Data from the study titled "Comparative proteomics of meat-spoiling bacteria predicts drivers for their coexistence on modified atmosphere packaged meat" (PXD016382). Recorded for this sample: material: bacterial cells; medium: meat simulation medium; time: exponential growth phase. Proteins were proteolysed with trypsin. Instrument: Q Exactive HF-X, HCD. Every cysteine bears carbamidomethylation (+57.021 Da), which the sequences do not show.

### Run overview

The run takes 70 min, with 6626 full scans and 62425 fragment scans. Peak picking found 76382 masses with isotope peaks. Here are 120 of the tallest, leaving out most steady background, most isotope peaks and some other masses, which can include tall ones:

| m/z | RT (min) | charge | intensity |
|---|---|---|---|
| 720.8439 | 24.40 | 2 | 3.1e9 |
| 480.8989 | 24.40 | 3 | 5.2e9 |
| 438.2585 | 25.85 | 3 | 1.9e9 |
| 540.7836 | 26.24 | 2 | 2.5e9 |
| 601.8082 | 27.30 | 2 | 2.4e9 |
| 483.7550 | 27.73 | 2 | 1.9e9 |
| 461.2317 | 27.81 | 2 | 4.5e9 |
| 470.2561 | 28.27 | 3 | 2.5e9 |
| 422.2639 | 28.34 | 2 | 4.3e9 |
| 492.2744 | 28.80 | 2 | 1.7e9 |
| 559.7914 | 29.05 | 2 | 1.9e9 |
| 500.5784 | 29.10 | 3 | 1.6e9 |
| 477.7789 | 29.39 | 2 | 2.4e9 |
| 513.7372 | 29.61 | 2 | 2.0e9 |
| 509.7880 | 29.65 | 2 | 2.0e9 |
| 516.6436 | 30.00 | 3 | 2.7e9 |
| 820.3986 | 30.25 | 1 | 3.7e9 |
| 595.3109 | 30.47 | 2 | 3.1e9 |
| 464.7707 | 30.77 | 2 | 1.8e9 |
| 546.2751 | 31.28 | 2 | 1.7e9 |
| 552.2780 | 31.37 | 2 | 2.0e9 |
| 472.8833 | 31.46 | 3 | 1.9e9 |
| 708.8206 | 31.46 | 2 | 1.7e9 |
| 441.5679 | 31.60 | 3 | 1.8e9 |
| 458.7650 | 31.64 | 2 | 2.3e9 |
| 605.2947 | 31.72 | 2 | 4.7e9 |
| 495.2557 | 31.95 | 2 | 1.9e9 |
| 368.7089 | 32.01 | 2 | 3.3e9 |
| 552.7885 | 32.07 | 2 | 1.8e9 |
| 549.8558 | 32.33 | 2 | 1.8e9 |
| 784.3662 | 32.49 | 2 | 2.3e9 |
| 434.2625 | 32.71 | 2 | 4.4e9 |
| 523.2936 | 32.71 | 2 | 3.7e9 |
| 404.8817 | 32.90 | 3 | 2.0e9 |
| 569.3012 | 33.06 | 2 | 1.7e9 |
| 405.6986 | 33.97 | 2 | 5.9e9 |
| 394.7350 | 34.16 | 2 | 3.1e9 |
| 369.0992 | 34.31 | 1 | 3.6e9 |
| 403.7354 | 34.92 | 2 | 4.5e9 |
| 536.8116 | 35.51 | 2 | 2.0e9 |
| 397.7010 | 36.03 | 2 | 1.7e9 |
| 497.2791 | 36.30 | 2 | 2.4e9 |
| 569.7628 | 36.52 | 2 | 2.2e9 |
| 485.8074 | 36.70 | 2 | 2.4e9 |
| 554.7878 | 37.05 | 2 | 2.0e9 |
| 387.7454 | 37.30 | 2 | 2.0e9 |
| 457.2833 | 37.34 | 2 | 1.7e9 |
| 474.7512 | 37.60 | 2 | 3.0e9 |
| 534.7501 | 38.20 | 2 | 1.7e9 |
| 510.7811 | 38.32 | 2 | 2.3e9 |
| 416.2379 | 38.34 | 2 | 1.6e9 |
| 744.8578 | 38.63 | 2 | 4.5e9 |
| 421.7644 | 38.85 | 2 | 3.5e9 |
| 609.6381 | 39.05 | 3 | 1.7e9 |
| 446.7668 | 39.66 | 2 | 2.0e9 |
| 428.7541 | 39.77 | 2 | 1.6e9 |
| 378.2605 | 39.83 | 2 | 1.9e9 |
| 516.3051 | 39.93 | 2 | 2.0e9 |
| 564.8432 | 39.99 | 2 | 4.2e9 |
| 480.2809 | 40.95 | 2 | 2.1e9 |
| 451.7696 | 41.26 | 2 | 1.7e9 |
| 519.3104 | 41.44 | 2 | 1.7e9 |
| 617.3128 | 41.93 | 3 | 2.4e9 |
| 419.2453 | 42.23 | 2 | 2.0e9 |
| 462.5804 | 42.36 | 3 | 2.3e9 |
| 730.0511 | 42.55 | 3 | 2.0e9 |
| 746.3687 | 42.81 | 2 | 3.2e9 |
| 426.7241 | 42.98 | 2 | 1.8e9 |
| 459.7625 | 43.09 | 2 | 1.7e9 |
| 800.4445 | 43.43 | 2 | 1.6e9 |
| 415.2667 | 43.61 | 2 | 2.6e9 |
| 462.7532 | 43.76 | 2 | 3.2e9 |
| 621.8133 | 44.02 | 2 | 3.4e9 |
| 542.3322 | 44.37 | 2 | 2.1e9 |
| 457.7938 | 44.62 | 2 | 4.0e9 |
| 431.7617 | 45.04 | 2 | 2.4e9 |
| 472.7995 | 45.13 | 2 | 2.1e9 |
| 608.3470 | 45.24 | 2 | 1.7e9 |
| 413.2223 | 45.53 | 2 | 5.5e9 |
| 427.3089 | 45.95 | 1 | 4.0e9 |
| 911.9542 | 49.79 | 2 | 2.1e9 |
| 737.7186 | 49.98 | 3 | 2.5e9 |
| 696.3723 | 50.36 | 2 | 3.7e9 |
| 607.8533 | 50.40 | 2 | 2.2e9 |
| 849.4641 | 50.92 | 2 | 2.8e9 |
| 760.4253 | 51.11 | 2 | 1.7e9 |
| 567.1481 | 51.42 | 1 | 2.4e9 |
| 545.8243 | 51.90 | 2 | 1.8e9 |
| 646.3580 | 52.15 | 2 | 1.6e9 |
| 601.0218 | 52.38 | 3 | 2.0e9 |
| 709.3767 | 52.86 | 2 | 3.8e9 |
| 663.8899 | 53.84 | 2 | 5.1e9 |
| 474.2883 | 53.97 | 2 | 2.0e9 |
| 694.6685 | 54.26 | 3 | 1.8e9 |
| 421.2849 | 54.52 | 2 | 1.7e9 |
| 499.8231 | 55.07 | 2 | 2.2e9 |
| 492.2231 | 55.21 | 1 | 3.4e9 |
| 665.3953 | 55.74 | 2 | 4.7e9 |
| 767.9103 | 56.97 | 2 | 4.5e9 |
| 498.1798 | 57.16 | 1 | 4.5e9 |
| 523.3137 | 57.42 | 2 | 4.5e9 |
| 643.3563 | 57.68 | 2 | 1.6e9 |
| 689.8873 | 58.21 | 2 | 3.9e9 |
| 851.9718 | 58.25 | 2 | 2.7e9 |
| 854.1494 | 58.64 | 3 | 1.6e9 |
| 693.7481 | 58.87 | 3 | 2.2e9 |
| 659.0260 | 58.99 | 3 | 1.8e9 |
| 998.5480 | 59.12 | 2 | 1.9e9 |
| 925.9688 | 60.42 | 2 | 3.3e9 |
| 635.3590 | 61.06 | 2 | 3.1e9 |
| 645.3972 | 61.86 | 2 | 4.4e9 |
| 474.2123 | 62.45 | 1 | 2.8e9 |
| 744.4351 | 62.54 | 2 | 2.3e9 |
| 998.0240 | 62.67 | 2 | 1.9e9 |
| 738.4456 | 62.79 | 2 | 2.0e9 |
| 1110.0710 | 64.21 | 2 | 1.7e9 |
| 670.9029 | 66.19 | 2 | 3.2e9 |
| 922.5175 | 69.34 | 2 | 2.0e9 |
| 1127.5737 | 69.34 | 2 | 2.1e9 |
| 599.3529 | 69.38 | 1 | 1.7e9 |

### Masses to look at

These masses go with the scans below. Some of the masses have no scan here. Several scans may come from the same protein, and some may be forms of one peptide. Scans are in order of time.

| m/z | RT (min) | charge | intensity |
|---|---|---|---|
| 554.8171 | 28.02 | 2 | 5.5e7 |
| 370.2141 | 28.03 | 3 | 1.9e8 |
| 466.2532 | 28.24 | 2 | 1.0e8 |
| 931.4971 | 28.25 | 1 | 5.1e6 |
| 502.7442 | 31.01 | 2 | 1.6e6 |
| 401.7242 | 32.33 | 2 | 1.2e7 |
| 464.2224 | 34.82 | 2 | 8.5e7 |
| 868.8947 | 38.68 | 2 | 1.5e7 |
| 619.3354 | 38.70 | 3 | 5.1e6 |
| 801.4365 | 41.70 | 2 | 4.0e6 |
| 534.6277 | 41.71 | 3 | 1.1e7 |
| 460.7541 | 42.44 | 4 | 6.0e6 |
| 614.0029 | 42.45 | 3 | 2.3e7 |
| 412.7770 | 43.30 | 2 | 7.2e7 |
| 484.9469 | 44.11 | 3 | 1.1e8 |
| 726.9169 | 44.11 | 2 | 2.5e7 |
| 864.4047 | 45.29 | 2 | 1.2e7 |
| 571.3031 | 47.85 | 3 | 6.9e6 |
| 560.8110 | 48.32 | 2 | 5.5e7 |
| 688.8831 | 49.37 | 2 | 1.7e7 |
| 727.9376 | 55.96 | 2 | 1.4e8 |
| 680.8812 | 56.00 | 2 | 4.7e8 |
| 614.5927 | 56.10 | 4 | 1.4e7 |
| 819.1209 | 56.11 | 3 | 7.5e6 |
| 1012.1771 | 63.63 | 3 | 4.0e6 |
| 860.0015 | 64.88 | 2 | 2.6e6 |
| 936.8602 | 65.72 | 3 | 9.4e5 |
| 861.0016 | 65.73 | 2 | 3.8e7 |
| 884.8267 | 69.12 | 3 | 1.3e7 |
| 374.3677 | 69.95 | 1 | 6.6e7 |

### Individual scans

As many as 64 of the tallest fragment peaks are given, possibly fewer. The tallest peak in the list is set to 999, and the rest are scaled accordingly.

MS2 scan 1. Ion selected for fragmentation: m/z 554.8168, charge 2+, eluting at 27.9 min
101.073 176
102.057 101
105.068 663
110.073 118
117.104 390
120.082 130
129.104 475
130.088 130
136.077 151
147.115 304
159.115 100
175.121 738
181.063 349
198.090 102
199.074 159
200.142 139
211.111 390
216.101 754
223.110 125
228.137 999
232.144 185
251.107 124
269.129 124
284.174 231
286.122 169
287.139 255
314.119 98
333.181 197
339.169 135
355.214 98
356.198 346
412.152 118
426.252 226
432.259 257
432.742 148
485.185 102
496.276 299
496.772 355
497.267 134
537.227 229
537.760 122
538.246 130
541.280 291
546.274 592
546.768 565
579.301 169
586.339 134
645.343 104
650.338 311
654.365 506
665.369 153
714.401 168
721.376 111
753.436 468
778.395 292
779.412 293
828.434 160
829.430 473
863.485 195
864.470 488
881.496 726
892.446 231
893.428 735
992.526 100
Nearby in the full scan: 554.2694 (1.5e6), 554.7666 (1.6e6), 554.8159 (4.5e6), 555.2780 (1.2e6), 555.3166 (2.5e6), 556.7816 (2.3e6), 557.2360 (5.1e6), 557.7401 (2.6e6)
Proposed sequence: VQQVLDAAHK
Confidence: 99%
Protein: Ribonuclease J (rnj, A0AAW9K6W0)
Fragment ions: 228.137 b2, 881.496 y8, 654.365 y6, 864.470 y8-NH3, 129.104 y1-H2O, 753.436 y7, 211.111 b2-NH3, 496.772 y9-NH3^2+, 356.198 b3, 147.115 y1, 496.276 y9-H2O^2+, 541.280 y5, 284.174 y2, 426.252 y4, 863.485 y8-H2O, 101.073 immonium Q, 665.369 b6-H2O, 432.742 y8-NH3^2+, 200.142 a2, 339.169 b3-NH3, 130.088 y1-NH3, 110.073 immonium H, 992.526 y9-NH3, 355.214 y3
Likely interfering peptide: SQNGAAM(ox)SIGR, charge 2, m/z 554.27; its peaks: 175.121 y1, 216.101 b2, 232.144 y2, 579.301 y5, 650.338 y6, 721.376 y7, 778.395 y8, 892.446 y9

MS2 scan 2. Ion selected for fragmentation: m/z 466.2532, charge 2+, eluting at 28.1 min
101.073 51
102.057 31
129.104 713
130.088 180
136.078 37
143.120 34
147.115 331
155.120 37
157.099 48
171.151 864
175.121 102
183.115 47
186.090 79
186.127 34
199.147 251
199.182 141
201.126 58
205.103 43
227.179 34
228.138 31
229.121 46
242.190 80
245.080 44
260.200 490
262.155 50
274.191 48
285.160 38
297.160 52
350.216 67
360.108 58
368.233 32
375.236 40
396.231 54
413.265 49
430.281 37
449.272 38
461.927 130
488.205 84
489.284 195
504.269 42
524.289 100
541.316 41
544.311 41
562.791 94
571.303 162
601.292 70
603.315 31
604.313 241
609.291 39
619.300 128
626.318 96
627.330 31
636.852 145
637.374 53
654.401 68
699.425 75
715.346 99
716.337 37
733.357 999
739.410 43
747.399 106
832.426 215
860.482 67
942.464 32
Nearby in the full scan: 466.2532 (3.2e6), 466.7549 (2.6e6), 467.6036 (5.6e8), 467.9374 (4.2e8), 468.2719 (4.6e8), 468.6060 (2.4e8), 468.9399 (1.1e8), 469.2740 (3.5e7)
Proposed sequence: VVEDNLSR
Confidence: 99%
Protein: Ribonuclease J (rnj, A0AAW9K6W0)
Fragment ions: 733.357 y6, 171.151 a2, 199.147 b2, 604.313 y5, 832.426 y7, 489.284 y4, 175.121 y1, 715.346 y6-H2O, 262.155 y2, 375.236 y3, 716.337 y6-NH3, 102.057 immonium E

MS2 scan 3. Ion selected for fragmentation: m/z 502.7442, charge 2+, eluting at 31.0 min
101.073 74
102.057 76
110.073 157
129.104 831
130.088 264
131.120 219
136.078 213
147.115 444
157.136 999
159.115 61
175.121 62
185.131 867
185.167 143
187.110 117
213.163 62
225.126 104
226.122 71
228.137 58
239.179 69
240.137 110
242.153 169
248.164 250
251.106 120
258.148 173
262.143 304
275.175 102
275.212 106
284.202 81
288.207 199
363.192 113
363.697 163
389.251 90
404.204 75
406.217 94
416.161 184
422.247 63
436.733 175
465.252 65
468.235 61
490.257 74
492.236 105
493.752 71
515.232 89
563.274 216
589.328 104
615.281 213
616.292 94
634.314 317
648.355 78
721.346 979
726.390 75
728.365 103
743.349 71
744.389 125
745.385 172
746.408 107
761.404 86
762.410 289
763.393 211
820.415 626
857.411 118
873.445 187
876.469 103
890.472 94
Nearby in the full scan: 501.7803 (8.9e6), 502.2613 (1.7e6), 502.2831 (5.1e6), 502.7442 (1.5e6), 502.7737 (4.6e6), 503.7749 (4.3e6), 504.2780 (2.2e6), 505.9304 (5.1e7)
Proposed sequence: DYHVIDDK
Confidence: 99%
Protein: Ribonuclease J (rnj, A0AAW9K6W0)
Fragment ions: 129.104 y1-H2O, 147.115 y1, 262.143 y2, 130.088 y1-NH3, 136.078 immonium Y, 416.161 b3, 363.697 y6^2+, 110.073 immonium H, 251.106 a2, 589.328 y5, 515.232 b4, 726.390 y6, 490.257 y4, 743.349 b6

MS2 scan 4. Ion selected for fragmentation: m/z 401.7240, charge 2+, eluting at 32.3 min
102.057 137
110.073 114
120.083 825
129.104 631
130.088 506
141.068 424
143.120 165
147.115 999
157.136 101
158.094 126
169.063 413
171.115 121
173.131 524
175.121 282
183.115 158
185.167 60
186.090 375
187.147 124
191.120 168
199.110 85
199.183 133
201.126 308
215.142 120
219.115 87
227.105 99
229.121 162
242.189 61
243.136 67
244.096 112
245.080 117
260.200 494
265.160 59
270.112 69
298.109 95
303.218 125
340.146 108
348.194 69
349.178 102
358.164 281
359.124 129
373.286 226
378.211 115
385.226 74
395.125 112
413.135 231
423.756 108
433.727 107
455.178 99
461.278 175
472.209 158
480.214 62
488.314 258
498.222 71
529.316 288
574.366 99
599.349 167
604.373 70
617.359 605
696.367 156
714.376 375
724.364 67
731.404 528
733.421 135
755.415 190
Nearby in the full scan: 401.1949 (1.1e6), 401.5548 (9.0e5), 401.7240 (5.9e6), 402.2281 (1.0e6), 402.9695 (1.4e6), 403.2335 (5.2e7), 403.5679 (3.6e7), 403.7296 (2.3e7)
Proposed sequence: ANEDLIK
Confidence: 99%
Protein: Ribonuclease J (rnj, A0AAW9K6W0)
Fragment ions: 147.115 y1, 129.104 y1-H2O, 617.359 y5, 731.404 y6, 130.088 y1-NH3, 260.200 y2, 169.063 b2-NH3, 186.090 b2, 714.376 y6-NH3, 358.164 int. EDL, 488.314 y4, 413.135 b4-NH3, 373.286 y3, 599.349 y5-H2O, 472.209 int. NEDL, 102.057 immonium E, 359.124 int. NED, 158.094 a2, 298.109 b3-NH3, 242.189 y2-H2O

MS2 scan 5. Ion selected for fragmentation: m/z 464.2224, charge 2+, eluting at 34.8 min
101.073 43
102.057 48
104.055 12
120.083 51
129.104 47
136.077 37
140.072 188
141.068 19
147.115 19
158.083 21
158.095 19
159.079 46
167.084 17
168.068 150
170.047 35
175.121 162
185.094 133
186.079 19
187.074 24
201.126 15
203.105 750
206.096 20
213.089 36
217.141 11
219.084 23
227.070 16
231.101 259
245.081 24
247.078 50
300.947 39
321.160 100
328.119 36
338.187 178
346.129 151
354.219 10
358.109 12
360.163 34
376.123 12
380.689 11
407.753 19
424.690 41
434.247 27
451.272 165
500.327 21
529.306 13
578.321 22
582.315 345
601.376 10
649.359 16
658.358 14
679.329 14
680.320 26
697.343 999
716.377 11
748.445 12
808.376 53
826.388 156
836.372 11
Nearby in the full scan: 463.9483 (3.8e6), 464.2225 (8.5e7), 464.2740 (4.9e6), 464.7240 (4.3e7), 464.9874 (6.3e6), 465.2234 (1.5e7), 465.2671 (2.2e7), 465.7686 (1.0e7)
Proposed sequence: TEDMIYR
Confidence: 99%
Protein: Ribonuclease J (rnj, A0AAW9K6W0)
Fragment ions: 697.343 y5, 203.105 a2, 582.315 y4, 231.101 b2, 338.187 y2, 451.272 y3, 175.121 y1, 826.388 y6, 346.129 b3, 321.160 y2-NH3, 808.376 y6-H2O, 247.078 int. DM, 102.057 immonium E, 136.077 immonium Y, 213.089 b2-H2O, 328.119 b3-H2O, 360.163 int. DMI, 434.247 y3-NH3, 680.320 y5-NH3, 245.081 int. ED, 219.084 int. DM-CO, 158.095 y1-NH3, 227.070 int. ED-H2O, 679.329 y5-H2O, 104.055 immonium M, 358.109 int. EDM-H2O, 376.123 int. EDM
Likely interfering peptide: TKDALIFTPQKK, charge 3, m/z 463.95; its peaks: 147.115 y1, 500.327 y4, 529.306 b5, 601.376 y5, 748.445 y6

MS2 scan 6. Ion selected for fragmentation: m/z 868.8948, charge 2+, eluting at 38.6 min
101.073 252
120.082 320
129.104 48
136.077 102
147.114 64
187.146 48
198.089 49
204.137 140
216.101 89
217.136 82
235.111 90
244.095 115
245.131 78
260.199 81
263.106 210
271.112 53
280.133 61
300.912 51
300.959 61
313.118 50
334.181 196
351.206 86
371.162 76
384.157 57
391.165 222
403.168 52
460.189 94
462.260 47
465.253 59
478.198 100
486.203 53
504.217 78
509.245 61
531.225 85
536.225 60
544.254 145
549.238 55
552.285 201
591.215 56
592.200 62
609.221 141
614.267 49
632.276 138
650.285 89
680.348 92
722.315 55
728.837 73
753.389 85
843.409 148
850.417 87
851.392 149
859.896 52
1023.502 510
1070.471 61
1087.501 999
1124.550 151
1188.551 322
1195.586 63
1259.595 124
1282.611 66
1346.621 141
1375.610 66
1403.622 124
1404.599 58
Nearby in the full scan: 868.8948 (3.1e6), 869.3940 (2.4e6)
Proposed sequence: FDQSATPM(ox)YQSNFGK
Confidence: 99%
Protein: Ribonuclease J (rnj, A0AAW9K6W0)
Fragment ions: 1087.501 y9, 1023.502 y9-CH4SO, 1188.551 y10, 120.082 immonium F, 101.073 immonium Q, 391.165 b3, 263.106 b2, 552.285 y5, 334.181 y3-NH3, 1124.550 y10-CH4SO, 843.409 y7, 544.254 y9^2+, 1346.621 y12, 204.137 y2, 632.276 b6-H2O, 1259.595 y11, 244.095 int. DQ, 136.077 immonium Y, 478.198 b4, 460.189 b4-H2O, 680.348 y6, 235.111 a2, 650.285 b6, 216.101 int. QS, 351.206 y3, 531.225 b5-H2O, 728.837 y13-H2O^2+, 147.114 y1, 1195.586 y11-CH4SO, 1070.471 y9-NH3, 536.225 int. PM(ox)YQ, 465.253 y4, 549.238 b5, 859.896 precursor-H2O^2+, 198.089 int. QS-H2O, 129.104 y1-H2O

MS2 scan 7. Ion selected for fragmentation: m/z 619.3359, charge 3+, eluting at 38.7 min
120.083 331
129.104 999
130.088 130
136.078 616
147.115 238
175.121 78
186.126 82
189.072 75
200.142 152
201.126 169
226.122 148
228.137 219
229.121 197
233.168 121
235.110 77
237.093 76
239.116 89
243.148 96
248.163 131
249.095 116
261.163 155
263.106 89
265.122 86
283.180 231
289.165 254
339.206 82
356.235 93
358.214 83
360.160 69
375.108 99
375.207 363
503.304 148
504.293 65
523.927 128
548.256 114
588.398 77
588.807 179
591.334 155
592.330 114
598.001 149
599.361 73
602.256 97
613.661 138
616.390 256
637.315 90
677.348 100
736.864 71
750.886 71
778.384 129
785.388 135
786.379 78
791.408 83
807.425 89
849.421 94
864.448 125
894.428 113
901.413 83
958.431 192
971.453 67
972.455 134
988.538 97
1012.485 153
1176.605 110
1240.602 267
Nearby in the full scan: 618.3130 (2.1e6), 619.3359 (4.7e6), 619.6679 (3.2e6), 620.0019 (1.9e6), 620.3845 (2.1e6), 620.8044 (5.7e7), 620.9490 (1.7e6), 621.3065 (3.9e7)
Proposed sequence: KNIFIPGKGDVM(ox)EYTK
Confidence: 99%
Protein: Ribonuclease J (rnj, A0AAW9K6W0)
Fragment ions: 129.104 y1-H2O, 136.078 immonium Y, 375.207 int. NIF, 120.083 immonium F, 1240.602 y11, 616.390 b5, 147.115 y1, 283.180 int. PGK, 958.431 y8, 598.001 precursor-CH4SO^3+, 503.304 b4, 226.122 b2-NH3, 613.661 precursor-NH3^3+, 248.163 y2, 130.088 y1-NH3, 864.448 y15^2+, 894.428 y8-CH4SO, 1176.605 y11-CH4SO, 677.348 y12^2+, 243.148 b2, 356.235 b3, 807.425 y14^2+, 901.413 y7, 339.206 b3-NH3, 786.379 y6, 588.398 a5, 599.361 b5-NH3, 750.886 y13^2+

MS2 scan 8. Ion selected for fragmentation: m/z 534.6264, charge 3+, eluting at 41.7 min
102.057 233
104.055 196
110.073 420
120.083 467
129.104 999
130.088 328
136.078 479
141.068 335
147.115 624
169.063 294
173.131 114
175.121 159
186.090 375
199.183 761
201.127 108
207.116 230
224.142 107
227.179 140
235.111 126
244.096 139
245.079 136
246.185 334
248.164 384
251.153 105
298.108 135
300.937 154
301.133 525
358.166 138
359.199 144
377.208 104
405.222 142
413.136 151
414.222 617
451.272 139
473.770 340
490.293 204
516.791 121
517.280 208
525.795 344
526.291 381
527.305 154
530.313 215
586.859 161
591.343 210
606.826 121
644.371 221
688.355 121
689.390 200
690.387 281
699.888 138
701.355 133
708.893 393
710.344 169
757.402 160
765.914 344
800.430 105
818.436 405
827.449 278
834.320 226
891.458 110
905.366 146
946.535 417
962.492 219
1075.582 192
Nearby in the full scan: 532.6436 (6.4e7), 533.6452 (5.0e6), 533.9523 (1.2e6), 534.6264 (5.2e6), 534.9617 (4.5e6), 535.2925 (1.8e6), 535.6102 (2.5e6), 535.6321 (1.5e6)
Proposed sequence: ANEDLIKESNEIVK
Confidence: 99%
Protein: Ribonuclease J (rnj, A0AAW9K6W0)
Fragment ions: 129.104 y1-H2O, 147.115 y1, 946.535 y8, 818.436 y7, 708.893 y12^2+, 186.090 b2, 765.914 y13^2+, 473.770 y8^2+, 246.185 y2, 130.088 y1-NH3, 169.063 b2-NH3, 102.057 immonium E, 644.371 y11^2+, 530.313 y9^2+, 689.390 y6, 586.859 y10^2+, 757.402 y13-NH3^2+, 413.136 b4-NH3, 358.166 int. EDL, 699.888 y12-H2O^2+, 298.108 b3-NH3, 800.430 y7-H2O

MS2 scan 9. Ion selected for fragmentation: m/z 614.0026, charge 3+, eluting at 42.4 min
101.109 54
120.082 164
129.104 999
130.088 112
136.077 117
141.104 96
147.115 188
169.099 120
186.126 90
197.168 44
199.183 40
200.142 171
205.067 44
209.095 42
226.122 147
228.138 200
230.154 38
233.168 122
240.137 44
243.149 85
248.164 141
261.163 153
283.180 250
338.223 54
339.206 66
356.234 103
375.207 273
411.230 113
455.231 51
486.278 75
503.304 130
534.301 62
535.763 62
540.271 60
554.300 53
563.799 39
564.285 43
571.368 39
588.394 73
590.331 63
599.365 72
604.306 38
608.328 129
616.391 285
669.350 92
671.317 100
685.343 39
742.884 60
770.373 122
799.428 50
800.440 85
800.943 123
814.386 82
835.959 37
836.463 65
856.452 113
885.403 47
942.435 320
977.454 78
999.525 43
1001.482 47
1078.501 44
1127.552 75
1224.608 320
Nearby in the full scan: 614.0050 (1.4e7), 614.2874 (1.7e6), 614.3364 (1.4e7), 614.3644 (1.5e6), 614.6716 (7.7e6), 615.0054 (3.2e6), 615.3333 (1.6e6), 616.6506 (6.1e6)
Relative to scan 7, the neutral mass is about 16.00 Da lighter. Shared peaks include that scan's b2, b3, b4, b5, y1 and y2. Shifted by that mass, divided by the ion's charge: scan 7's y7 to 885.403, y8 to 942.435, y11 to 1224.608, y12^2+ to 669.350, y13^2+ to 742.884.
Proposed sequence: KNIFIPGKGDVMEYTK
Confidence: 99%
Protein: Ribonuclease J (rnj, A0AAW9K6W0)
Fragment ions: 129.104 y1-H2O, 942.435 y8, 1224.608 y11, 616.391 b5, 375.207 int. NIF, 283.180 int. PGK, 228.138 int. NI, 147.115 y1, 200.142 int. NI-CO, 120.082 immonium F, 261.163 int. IF, 226.122 b2-NH3, 248.164 y2, 503.304 b4, 608.328 precursor-NH3^3+, 233.168 int. IF-CO, 136.077 immonium Y, 411.230 y3, 856.452 y15^2+, 130.088 y1-NH3, 356.234 b3, 671.317 y5, 669.350 y12^2+, 186.126 int. GK, 243.149 b2, 1127.552 y10, 486.278 b4-NH3, 588.394 a5, 599.365 b5-NH3, 339.206 b3-NH3, 535.763 y9^2+, 540.271 y4, 742.884 y13^2+, 101.109 a1, 338.223 b3-H2O, 554.300 int. PGKGDV, 455.231 int. PGKGD, 799.428 y14^2+, 885.403 y7, 564.285 y10^2+, 230.154 y2-H2O

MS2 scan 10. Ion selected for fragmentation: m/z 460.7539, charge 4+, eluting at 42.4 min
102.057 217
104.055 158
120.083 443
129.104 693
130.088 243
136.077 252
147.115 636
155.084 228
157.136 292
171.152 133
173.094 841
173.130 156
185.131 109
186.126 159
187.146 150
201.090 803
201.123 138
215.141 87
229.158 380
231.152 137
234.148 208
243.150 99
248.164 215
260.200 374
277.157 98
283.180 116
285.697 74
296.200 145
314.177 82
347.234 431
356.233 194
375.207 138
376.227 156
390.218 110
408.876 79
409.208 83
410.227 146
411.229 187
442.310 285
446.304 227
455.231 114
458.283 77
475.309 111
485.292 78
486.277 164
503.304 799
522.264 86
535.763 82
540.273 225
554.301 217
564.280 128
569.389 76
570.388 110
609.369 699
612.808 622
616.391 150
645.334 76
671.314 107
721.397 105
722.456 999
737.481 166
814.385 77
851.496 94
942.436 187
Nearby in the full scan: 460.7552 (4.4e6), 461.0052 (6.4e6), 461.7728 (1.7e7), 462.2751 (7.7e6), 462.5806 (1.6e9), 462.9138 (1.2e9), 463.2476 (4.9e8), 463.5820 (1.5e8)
The same neutral mass as scan 9, at another charge and at about the same time. Shared peaks include scan 9's b5, y1, y2, y3, y4, y5, y8 and y10^2+.
Proposed sequence: KNIFIPGKGDVMEYTK
Confidence: 99%
Protein: Ribonuclease J (rnj, A0AAW9K6W0)
Fragment ions: 503.304 b4, 129.104 y1-H2O, 147.115 y1, 612.808 y11^2+, 120.083 immonium F, 136.077 immonium Y, 130.088 y1-NH3, 540.273 y4, 554.301 int. PGKGDV, 102.057 immonium E, 248.164 y2, 356.233 b3, 411.229 y3, 942.436 y8, 486.277 b4-NH3, 104.055 immonium M, 616.391 b5, 375.207 int. NIF, 564.280 y10^2+, 283.180 int. PGK, 455.231 int. PGKGD, 475.309 a4, 671.314 y5, 243.150 b2, 522.264 y4-H2O, 409.208 y11^3+ isotope, 408.876 y11^3+, 485.292 b4-H2O

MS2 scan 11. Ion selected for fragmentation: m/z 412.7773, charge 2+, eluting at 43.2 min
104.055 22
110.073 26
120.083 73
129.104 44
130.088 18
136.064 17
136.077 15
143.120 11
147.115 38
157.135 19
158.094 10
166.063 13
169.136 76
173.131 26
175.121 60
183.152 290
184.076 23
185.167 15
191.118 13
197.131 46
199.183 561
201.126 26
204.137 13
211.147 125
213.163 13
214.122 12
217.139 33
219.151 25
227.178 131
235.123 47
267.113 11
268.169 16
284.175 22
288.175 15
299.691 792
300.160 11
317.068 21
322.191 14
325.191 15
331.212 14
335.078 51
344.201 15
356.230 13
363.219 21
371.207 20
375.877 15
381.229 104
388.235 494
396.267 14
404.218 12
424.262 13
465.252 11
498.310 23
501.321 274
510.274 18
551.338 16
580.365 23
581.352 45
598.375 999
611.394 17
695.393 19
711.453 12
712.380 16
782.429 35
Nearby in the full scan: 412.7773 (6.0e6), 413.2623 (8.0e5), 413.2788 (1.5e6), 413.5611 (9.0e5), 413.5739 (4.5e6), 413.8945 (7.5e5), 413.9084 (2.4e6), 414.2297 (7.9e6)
Proposed sequence: IIPLGGVR
Confidence: 95%
Protein: Ribonuclease J (rnj, A0AAW9K6W0)
Fragment ions: 598.375 y6, 299.691 y6^2+, 199.183 a2, 388.235 y4, 183.152 int. IP-CO, 501.321 y5, 227.178 b2, 211.147 int. IP, 175.121 y1, 581.352 y6-NH3, 371.207 y4-NH3, 268.169 int. PLG, 325.191 int. PLGG, 331.212 y3, 424.262 int. PLGGV, 356.230 y7^2+, 214.122 int. GGV, 158.094 y1-NH3

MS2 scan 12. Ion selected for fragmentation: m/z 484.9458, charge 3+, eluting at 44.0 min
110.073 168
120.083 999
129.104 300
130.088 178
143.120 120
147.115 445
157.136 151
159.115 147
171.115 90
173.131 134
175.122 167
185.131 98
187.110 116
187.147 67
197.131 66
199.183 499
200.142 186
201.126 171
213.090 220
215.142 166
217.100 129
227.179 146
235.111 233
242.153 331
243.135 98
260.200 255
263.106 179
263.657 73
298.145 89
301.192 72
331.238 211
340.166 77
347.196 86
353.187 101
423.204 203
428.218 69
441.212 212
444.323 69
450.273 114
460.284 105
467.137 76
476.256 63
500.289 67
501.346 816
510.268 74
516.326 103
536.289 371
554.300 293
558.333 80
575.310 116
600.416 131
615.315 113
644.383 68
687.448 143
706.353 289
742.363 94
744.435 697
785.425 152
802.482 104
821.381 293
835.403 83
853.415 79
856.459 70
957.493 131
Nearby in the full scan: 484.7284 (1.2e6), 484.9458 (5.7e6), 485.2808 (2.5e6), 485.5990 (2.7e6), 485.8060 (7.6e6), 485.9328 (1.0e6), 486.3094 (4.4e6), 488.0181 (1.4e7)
Proposed sequence: TTHTIPDSVGIALK
Confidence: 99%
Protein: Ribonuclease J (rnj, A0AAW9K6W0)
Fragment ions: 501.346 y5, 147.115 y1, 536.289 b5-H2O, 242.153 int. GIA, 129.104 y1-H2O, 554.300 b5, 260.200 y2, 441.212 b4, 331.238 y3, 423.204 b4-H2O, 130.088 y1-NH3, 110.073 immonium H, 687.448 y7, 600.416 y6, 450.273 y9^2+, 802.482 y8, 835.403 b8-H2O, 853.415 b8, 340.166 b3, 444.323 y4

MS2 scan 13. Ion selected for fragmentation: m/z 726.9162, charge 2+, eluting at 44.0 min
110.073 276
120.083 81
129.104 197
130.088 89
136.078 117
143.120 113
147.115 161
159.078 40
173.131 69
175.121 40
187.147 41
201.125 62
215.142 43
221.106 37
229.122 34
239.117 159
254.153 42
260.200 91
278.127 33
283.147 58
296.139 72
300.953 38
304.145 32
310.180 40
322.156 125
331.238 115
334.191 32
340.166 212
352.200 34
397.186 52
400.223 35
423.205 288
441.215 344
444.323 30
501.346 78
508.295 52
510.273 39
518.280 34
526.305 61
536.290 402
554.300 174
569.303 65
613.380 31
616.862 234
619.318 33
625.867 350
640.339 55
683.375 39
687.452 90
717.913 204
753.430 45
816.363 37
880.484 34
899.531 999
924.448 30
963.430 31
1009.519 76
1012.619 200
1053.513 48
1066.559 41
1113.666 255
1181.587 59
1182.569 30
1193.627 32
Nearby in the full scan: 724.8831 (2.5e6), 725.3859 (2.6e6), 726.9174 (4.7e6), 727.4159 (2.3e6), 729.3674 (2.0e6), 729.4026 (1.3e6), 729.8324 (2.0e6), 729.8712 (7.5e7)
The same neutral mass as scan 12, in a different charge state and at about the same time. The peaks in common include that scan's b4, b5, y1, y2, y3, y4, y5 and y7.
Proposed sequence: TTHTIPDSVGIALK
Confidence: 99%
Protein: Ribonuclease J (rnj, A0AAW9K6W0)
Fragment ions: 899.531 y9, 536.290 b5-H2O, 625.867 y12^2+, 441.215 b4, 423.205 b4-H2O, 110.073 immonium H, 1113.666 y11, 616.862 y12-H2O^2+, 340.166 b3, 717.913 precursor-H2O^2+, 1012.619 y10, 129.104 y1-H2O, 554.300 b5, 147.115 y1, 239.117 int. TH, 322.156 b3-H2O, 331.238 y3, 260.200 y2, 687.452 y7, 130.088 y1-NH3, 501.346 y5, 569.303 int. PDSVGI, 526.305 a5, 215.142 int. TI, 187.147 int. TI-CO, 221.106 int. TH-H2O, 352.200 int. HTI, 1193.627 b12, 334.191 int. HTI-H2O, 444.323 y4

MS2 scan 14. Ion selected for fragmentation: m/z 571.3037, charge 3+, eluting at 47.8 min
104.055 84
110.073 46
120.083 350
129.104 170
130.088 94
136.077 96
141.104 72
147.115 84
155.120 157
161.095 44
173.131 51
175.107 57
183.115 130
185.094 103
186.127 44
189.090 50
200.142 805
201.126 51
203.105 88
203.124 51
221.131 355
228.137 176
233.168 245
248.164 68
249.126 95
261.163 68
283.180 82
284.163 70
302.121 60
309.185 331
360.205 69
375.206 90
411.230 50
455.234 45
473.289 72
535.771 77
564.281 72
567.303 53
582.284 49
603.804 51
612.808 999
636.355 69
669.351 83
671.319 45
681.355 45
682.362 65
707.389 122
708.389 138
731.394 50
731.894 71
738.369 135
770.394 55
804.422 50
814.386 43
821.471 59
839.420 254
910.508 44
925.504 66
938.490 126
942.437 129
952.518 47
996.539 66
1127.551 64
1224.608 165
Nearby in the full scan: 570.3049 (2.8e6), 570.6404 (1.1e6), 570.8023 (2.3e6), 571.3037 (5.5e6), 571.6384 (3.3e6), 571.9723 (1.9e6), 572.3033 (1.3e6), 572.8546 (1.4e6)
Compared with scan 9, the neutral mass is about 128.10 Da lighter. The peaks in common include that scan's y3, y5, y8, y9^2+, y10, y10^2+, y11 and y12^2+. Shifted by that mass: scan 9's b3 to 228.137 (b2 here), b4 to 375.206 (b3 here).
Proposed sequence: NIFIPGKGDVMEYTK
Confidence: 99%
Protein: Ribonuclease J (rnj, A0AAW9K6W0)
Fragment ions: 612.808 y11^2+, 200.142 a2, 120.083 immonium F, 233.168 int. IF-CO, 228.137 b2, 129.104 y1-H2O, 1224.608 y11, 942.437 y8, 136.077 immonium Y, 130.088 y1-NH3, 375.206 b3, 104.055 immonium M, 147.115 y1, 669.351 y12^2+, 283.180 int. PGK, 535.771 y9^2+, 564.281 y10^2+, 261.163 int. IF, 248.164 y2, 1127.551 y10, 603.804 y11-H2O^2+, 411.230 y3, 455.234 int. PGKGD, 671.319 y5, 186.127 int. GK

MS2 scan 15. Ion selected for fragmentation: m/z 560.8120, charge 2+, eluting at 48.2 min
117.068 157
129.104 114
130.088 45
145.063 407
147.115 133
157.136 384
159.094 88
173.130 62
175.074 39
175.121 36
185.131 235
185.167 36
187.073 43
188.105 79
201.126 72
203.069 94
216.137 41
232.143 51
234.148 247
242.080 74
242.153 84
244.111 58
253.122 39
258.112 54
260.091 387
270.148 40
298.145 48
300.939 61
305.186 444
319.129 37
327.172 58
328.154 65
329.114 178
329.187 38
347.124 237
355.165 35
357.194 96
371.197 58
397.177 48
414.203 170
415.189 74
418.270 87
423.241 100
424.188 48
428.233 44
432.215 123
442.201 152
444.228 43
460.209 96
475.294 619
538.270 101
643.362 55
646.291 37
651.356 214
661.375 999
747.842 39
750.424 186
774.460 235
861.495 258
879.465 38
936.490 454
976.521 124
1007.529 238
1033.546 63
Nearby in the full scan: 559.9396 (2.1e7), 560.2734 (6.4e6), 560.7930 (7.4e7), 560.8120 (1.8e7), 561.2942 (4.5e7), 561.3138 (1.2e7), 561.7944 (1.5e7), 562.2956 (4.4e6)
Proposed sequence: IAGEVLDTFR
Confidence: 99%
Protein: Ribonuclease J (rnj, A0AAW9K6W0)
Fragment ions: 936.490 y8, 157.136 a2, 1007.529 y9, 185.131 b2, 651.356 y5, 750.424 y6, 538.270 y4, 423.241 y3, 242.153 b3, 371.197 b4, 258.112 int. AGE, 879.465 y7, 175.121 y1
Likely interfering peptide: SGDSLWGIASK, charge 2, m/z 560.79; its peaks: 145.063 b2, 147.115 y1, 234.148 y2, 260.091 b3, 305.186 y3, 347.124 b4, 418.270 y4, 460.209 b5, 475.294 y5, 646.291 b6, 661.375 y6, 774.460 y7, 861.495 y8, 976.521 y9, 1033.546 y10

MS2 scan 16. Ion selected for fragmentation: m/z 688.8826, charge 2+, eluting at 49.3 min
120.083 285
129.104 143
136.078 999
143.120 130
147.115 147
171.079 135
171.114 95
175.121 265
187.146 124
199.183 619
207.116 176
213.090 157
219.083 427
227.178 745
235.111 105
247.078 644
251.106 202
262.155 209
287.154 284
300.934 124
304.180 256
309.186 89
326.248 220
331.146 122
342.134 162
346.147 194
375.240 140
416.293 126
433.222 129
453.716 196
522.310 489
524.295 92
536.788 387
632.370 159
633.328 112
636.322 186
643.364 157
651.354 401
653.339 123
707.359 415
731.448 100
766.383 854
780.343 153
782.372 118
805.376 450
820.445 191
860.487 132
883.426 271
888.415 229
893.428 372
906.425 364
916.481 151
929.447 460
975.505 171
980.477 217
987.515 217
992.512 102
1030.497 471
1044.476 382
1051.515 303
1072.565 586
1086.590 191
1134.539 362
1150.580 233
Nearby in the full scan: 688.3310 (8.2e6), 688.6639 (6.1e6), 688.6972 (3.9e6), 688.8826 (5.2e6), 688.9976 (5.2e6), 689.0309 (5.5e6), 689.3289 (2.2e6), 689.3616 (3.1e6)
Proposed sequence: IIVACIASNIM(ox)R
Confidence: 99%
Protein: Ribonuclease J (rnj, A0AAW9K6W0)
Fragment ions: 227.178 b2, 199.183 a2, 707.359 y6, 1051.515 y9, 175.121 y1, 1150.580 y10, 326.248 b3, 980.477 y8, 987.515 y9-CH4SO, 820.445 y7, 1086.590 y10-CH4SO, 636.322 y5, 643.364 y6-CH4SO, 916.481 y8-CH4SO

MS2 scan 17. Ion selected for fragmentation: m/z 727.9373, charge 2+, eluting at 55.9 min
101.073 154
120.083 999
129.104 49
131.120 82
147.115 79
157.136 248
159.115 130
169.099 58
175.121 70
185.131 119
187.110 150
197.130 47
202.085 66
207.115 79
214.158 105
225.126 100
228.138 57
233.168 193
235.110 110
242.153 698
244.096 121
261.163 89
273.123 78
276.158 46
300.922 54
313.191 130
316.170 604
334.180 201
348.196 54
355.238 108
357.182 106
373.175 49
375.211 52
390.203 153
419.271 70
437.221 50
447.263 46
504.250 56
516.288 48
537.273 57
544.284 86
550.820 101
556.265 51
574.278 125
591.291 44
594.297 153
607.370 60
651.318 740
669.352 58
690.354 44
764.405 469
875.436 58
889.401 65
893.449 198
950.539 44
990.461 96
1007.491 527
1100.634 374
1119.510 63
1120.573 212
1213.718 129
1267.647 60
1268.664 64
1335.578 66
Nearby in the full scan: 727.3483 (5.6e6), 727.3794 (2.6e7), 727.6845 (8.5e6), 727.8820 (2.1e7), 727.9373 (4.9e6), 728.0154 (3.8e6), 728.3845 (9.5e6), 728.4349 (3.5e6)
Proposed sequence: IQLPSEELIVSVK
Confidence: 90%
Protein: Ribonuclease J (rnj, A0AAW9K6W0)
Fragment ions: 242.153 b2, 1100.634 y10, 101.073 immonium Q, 1213.718 y11, 355.238 b3, 214.158 a2, 550.820 y10^2+, 225.126 b2-NH3, 147.115 y1, 129.104 y1-H2O
Likely interfering peptide: AIQLSNAFTDTEWEHFDR, charge 3, m/z 727.35; its peaks: 175.121 y1, 185.131 b2, 313.191 b3, 437.221 y3, 574.278 y4, 889.401 y6, 1335.578 y10

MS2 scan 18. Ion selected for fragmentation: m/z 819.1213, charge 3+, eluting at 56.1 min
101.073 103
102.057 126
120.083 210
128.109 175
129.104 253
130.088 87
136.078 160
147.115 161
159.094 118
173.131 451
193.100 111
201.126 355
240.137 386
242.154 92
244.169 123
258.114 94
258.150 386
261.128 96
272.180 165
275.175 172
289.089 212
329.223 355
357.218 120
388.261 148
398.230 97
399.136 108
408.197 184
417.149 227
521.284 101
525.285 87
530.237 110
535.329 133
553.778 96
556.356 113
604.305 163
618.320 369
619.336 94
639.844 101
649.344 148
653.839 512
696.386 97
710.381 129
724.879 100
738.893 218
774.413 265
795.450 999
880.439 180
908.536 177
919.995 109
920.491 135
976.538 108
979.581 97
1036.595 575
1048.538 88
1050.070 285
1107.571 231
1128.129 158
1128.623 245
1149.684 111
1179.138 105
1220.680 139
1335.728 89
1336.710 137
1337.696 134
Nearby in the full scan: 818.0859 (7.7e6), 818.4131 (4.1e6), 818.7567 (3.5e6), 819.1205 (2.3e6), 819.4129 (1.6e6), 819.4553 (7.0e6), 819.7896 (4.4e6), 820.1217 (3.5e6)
Proposed sequence: VTGVFLTHGHADAIGALPYFLQK
Confidence: 99%
Protein: Ribonuclease J (rnj, A0AAW9K6W0)
Fragment ions: 795.450 y6, 1036.595 y9, 653.839 b13^2+, 173.131 a2, 258.150 b3, 240.137 b3-H2O, 618.320 b12^2+, 201.126 b2, 329.223 a4, 1050.070 y19^2+, 774.413 b16^2+, 129.104 y1-H2O, 738.893 b15^2+, 120.083 immonium F, 408.197 int. PYF, 908.536 y7, 275.175 y2, 147.115 y1, 136.078 immonium Y, 388.261 y3, 649.344 int. PYFLQ, 920.491 y17^2+ isotope, 535.329 y4, 710.381 b14^2+, 357.218 b4, 1149.684 y10, 919.995 y17^2+, 976.538 y18^2+, 101.073 immonium Q, 521.284 int. LPYF, 398.230 y6^2+, 979.581 y8, 261.128 int. PY, 258.114 int. ADA, 242.154 int. LQ, 130.088 y1-NH3, 525.285 b10^2+

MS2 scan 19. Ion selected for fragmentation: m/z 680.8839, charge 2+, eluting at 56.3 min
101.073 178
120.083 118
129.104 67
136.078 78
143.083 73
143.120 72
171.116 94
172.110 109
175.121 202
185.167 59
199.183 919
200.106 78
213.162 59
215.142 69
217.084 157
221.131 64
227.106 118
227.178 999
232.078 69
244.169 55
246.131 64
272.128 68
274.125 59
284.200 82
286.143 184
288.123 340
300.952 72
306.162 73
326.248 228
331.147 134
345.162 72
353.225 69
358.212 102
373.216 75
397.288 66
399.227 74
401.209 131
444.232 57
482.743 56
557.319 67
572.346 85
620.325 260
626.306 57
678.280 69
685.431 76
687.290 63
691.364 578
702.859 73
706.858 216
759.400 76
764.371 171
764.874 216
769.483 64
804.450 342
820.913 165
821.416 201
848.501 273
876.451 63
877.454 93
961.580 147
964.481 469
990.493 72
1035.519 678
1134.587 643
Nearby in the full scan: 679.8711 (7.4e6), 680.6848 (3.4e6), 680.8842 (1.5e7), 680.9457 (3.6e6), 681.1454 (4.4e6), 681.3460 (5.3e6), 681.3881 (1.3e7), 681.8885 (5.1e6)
Compared with scan 16, the neutral mass is about 16.00 Da lighter. Recurring here: scan 16's b2, b3 and y1. Moved by the same mass: that scan's y5 to 620.325, y6 to 691.364, y7 to 804.450, y8 to 964.481, y9 to 1035.519.
Proposed sequence: IIVACIASNIMR
Confidence: 99%
Protein: Ribonuclease J (rnj, A0AAW9K6W0)
Fragment ions: 227.178 b2, 199.183 a2, 1035.519 y9, 1134.587 y10, 691.364 y6, 964.481 y8, 804.450 y7, 620.325 y5, 326.248 b3, 175.121 y1, 331.147 int. VAC, 171.116 int. VA, 284.200 int. IVA, 306.162 y2, 143.120 int. VA-CO, 345.162 int. ACI, 232.078 int. AC, 557.319 b5, 397.288 b4, 246.131 int. CI-CO, 213.162 int. IV, 185.167 int. IV-CO, 274.125 int. CI, 444.232 int. IVAC, 482.743 y8^2+

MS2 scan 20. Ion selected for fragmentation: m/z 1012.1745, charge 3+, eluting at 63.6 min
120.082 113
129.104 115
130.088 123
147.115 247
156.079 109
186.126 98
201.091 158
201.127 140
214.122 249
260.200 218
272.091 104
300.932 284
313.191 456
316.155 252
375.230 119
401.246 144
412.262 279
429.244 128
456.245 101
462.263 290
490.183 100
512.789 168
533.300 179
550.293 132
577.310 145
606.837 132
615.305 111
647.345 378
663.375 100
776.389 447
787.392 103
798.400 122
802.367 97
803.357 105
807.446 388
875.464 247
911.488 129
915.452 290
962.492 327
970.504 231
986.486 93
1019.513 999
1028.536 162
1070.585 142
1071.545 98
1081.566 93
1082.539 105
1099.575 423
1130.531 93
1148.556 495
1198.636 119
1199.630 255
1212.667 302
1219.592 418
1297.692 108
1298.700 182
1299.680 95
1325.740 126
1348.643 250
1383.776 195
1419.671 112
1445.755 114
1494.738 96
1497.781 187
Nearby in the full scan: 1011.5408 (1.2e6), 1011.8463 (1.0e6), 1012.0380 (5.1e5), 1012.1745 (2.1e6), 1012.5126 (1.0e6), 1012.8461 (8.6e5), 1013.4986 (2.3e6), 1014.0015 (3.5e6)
Proposed sequence: ISDIGESNVLALLSDSAEAEGSVENASDLK as its M+1 isotope
Confidence: 99%
Protein: Ribonuclease J (rnj, A0AAW9K6W0)
Fragment ions: 1019.513 y10, 1148.556 y11, 776.389 y7, 1099.575 b11, 1219.592 y12, 647.345 y6, 962.492 y9, 1212.667 b12, 462.263 y4, 915.452 b9, 316.155 b3, 1348.643 y13, 214.122 int. NV, 147.115 y1, 875.464 y8, 260.200 y2, 533.300 y5, 1028.536 b10, 201.091 int. AE, 401.246 a4, 201.127 b2, 429.244 b4, 1325.740 b13, 130.088 y1-NH3, 375.230 y3, 129.104 y1-H2O, 1419.671 y14, 615.305 b6, 1082.539 b11-NH3, 186.126 int. NV-CO, 802.367 y16-H2O^2+, 1081.566 b11-H2O

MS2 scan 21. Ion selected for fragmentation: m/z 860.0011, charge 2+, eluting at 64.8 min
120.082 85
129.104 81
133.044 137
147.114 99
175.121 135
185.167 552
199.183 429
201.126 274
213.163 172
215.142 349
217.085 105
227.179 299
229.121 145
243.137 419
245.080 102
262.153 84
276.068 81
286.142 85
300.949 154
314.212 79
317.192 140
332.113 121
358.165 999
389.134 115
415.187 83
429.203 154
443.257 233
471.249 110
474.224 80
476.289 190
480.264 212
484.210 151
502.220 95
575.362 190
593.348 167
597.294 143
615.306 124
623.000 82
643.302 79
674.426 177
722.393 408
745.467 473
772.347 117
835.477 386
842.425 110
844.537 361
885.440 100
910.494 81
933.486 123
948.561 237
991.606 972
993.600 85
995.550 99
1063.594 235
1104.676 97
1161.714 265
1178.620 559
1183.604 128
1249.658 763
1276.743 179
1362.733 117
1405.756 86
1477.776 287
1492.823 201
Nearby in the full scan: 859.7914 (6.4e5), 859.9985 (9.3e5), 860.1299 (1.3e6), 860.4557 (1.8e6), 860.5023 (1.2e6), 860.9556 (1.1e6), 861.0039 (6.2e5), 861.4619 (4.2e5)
Proposed sequence: LLSEDGIFVAVVTISR
Confidence: 99%
Protein: Ribonuclease J (rnj, A0AAW9K6W0)
Fragment ions: 991.606 y9, 745.467 y7, 199.183 a2, 844.537 y8, 227.179 b2, 1161.714 y11, 443.257 b4, 1492.823 y14, 575.362 y5, 476.289 y4, 1276.743 y12, 674.426 y6, 597.294 b6-H2O, 175.121 y1, 615.306 b6, 332.113 int. SED, 389.134 int. SEDG, 120.082 immonium F, 286.142 int. DGI, 262.153 y2, 415.187 int. EDGI, 314.212 b3
Likely interfering peptide: IEDIADDLIELYAAR, charge 2, m/z 860.46; its peaks: 243.137 b2, 358.165 b3, 471.249 b4, 480.264 y4, 593.348 y5, 722.393 y6, 772.347 b7, 835.477 y7, 948.561 y8, 1063.594 y9, 1178.620 y10, 1249.658 y11, 1477.776 y13

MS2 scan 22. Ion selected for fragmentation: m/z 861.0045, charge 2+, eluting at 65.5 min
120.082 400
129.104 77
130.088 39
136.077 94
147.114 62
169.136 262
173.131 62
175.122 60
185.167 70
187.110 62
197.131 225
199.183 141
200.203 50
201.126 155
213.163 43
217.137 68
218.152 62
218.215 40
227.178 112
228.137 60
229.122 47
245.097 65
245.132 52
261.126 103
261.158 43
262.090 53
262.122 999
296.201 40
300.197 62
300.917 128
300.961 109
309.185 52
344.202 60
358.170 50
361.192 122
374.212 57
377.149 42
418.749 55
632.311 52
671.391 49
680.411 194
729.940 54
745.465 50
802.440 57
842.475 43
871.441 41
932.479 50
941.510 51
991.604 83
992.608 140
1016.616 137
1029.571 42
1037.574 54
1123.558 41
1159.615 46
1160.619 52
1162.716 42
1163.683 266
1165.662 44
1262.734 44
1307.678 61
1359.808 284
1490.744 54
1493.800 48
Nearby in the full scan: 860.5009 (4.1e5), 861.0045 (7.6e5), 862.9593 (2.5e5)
Proposed sequence: FNVPVFGTELTIALAK as its M+1 isotope
Confidence: 90%
Protein: Ribonuclease J (rnj, A0AAW9K6W0)
Fragment ions: 262.122 b2, 120.082 immonium F, 1359.808 y13, 1163.683 y11, 169.136 int. VP-CO, 197.131 int. VP, 680.411 y13^2+, 201.126 y2-NH3, 1016.616 y10, 361.192 b3, 129.104 y1-H2O, 245.097 b2-NH3, 218.152 y2, 147.114 y1, 344.202 int. PVF, 729.940 y14^2+, 1262.734 y12, 296.201 int. VPV, 130.088 y1-NH3

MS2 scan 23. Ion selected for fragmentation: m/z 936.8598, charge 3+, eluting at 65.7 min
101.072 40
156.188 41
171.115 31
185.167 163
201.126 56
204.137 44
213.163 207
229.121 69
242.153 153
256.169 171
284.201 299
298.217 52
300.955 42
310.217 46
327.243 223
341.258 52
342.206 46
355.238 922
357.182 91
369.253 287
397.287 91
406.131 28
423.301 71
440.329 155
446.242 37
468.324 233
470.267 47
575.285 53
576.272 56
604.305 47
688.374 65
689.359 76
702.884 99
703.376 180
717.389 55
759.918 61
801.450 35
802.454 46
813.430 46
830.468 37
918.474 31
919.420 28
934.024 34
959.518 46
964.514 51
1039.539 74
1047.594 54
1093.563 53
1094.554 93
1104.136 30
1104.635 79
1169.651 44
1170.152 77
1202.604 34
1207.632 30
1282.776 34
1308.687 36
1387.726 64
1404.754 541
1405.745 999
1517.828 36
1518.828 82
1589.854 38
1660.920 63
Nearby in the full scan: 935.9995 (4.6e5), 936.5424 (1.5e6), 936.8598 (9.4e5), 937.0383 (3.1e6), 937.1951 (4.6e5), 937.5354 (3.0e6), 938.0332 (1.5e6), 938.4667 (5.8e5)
Proposed sequence: DLQLMINLLKPTYFIPVQGEYRR as its M+1 isotope
Confidence: 90%
Protein: Ribonuclease J (rnj, A0AAW9K6W0)
Fragment ions: 357.182 b3, 1104.635 y18^2+ isotope, 1170.152 y19^2+ isotope, 229.121 b2, 201.126 a2, 1047.594 y17^2+, 470.267 b4, 813.430 y13^2+, 1169.651 y19^2+, 101.072 immonium Q, 934.024 y15^2+, 1104.136 y18^2+

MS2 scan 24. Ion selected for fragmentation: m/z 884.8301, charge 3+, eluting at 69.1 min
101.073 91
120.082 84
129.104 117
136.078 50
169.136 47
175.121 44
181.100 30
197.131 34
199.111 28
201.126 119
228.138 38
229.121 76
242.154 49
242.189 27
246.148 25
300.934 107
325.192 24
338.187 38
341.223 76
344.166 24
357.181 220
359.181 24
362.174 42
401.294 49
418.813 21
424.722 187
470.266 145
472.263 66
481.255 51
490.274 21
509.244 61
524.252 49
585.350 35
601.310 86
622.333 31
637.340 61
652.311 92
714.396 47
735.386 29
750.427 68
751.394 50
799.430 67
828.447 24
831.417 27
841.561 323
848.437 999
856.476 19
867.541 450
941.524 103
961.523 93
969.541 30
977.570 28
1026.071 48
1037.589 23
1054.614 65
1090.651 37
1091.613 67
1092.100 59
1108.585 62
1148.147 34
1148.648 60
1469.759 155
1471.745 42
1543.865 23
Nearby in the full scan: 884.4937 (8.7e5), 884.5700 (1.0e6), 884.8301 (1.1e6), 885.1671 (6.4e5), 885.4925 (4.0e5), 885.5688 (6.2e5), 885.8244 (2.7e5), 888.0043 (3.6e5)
Proposed sequence: DLQLMINLLKPTYFIPVQGEYR as its M+1 isotope
Confidence: 90%
Protein: Ribonuclease J (rnj, A0AAW9K6W0)
Fragment ions: 848.437 y7, 357.181 b3, 424.722 y7^2+, 1469.759 y12, 470.266 b4, 201.126 a2, 941.524 b8, 961.523 y8, 652.311 y5, 101.073 immonium Q, 601.310 b5, 120.082 immonium F, 229.121 b2, 341.223 int. INL, 1091.613 y18^2+, 799.430 y13^2+, 472.263 y8-H2O^2+, 1054.614 b9, 1108.585 y9, 509.244 int. PTYF, 1148.648 b20-H2O^2+, 136.078 immonium Y, 242.154 int. LQ, 524.252 y4, 1026.071 y17^2+, 714.396 b6, 169.136 int. PV-CO, 175.121 y1, 362.174 int. PTY, 338.187 y2, 228.138 int. IN, 1148.147 y19^2+, 197.131 int. PV, 622.333 int. PTYFI, 969.541 y16^2+, 181.100 int. PT-H2O, 735.386 y12^2+, 199.111 int. PT, 242.189 int. LK, 831.417 y7-NH3, 325.192 int. PVQ, 828.447 b7, 344.166 int. PTY-H2O, 359.181 int. MIN, 1037.589 b9-NH3, 1543.865 b13, 490.274 int. KPTY

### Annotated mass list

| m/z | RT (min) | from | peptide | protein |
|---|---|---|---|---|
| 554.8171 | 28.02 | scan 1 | VQQVLDAAHK | rnj |
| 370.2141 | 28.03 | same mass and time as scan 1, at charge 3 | VQQVLDAAHK | rnj |
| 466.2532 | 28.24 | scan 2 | VVEDNLSR | rnj |
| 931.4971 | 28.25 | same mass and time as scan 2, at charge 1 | VVEDNLSR | rnj |
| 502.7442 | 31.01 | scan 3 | DYHVIDDK | rnj |
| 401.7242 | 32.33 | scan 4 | ANEDLIK | rnj |
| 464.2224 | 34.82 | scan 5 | TEDMIYR | rnj |
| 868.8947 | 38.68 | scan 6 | FDQSATPM(ox)YQSNFGK | rnj |
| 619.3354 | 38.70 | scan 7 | KNIFIPGKGDVM(ox)EYTK | rnj |
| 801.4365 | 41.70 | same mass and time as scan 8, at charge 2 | ANEDLIKESNEIVK | rnj |
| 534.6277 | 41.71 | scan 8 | ANEDLIKESNEIVK | rnj |
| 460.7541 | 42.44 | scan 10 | KNIFIPGKGDVMEYTK | rnj |
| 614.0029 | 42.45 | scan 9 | KNIFIPGKGDVMEYTK | rnj |
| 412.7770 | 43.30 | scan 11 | IIPLGGVR | rnj |
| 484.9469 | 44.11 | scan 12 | TTHTIPDSVGIALK | rnj |
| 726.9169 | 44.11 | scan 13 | TTHTIPDSVGIALK | rnj |
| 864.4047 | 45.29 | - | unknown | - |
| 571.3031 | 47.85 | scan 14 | NIFIPGKGDVMEYTK | rnj |
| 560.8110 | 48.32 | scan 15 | IAGEVLDTFR | rnj |
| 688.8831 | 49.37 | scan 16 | IIVACIASNIM(ox)R | rnj |
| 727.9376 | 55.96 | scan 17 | IQLPSEELIVSVK | rnj |
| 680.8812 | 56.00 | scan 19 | IIVACIASNIMR | rnj |
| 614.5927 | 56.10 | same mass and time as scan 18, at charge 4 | VTGVFLTHGHADAIGALPYFLQK | rnj |
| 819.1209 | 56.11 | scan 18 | VTGVFLTHGHADAIGALPYFLQK | rnj |
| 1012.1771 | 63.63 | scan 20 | ISDIGESNVLALLSDSAEAEGSVENASDLK as its M+1 isotope | rnj |
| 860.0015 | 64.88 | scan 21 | LLSEDGIFVAVVTISR | rnj |
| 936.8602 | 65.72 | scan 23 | DLQLMINLLKPTYFIPVQGEYRR as its M+1 isotope | rnj |
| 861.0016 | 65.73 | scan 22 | FNVPVFGTELTIALAK as its M+1 isotope | rnj |
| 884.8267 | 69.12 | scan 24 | DLQLMINLLKPTYFIPVQGEYR as its M+1 isotope | rnj |
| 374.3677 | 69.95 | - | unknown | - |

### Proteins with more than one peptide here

- Scans 1, 2, 3, 4, 5, 6, 7, 8, 9, 10, 11, 12, 13, 14, 15, 16, 17, 18, 19, 20, 21, 22, 23 and 24: 20 peptides of Ribonuclease J (rnj, A0AAW9K6W0). These scans cover residues 6-13, 62-100, 114-121, 136-149, 163-217, 223-244, 269-281, 342-348, 370-392, 408-423, 457-472, 493-506 and 508-515 of its 563 residues.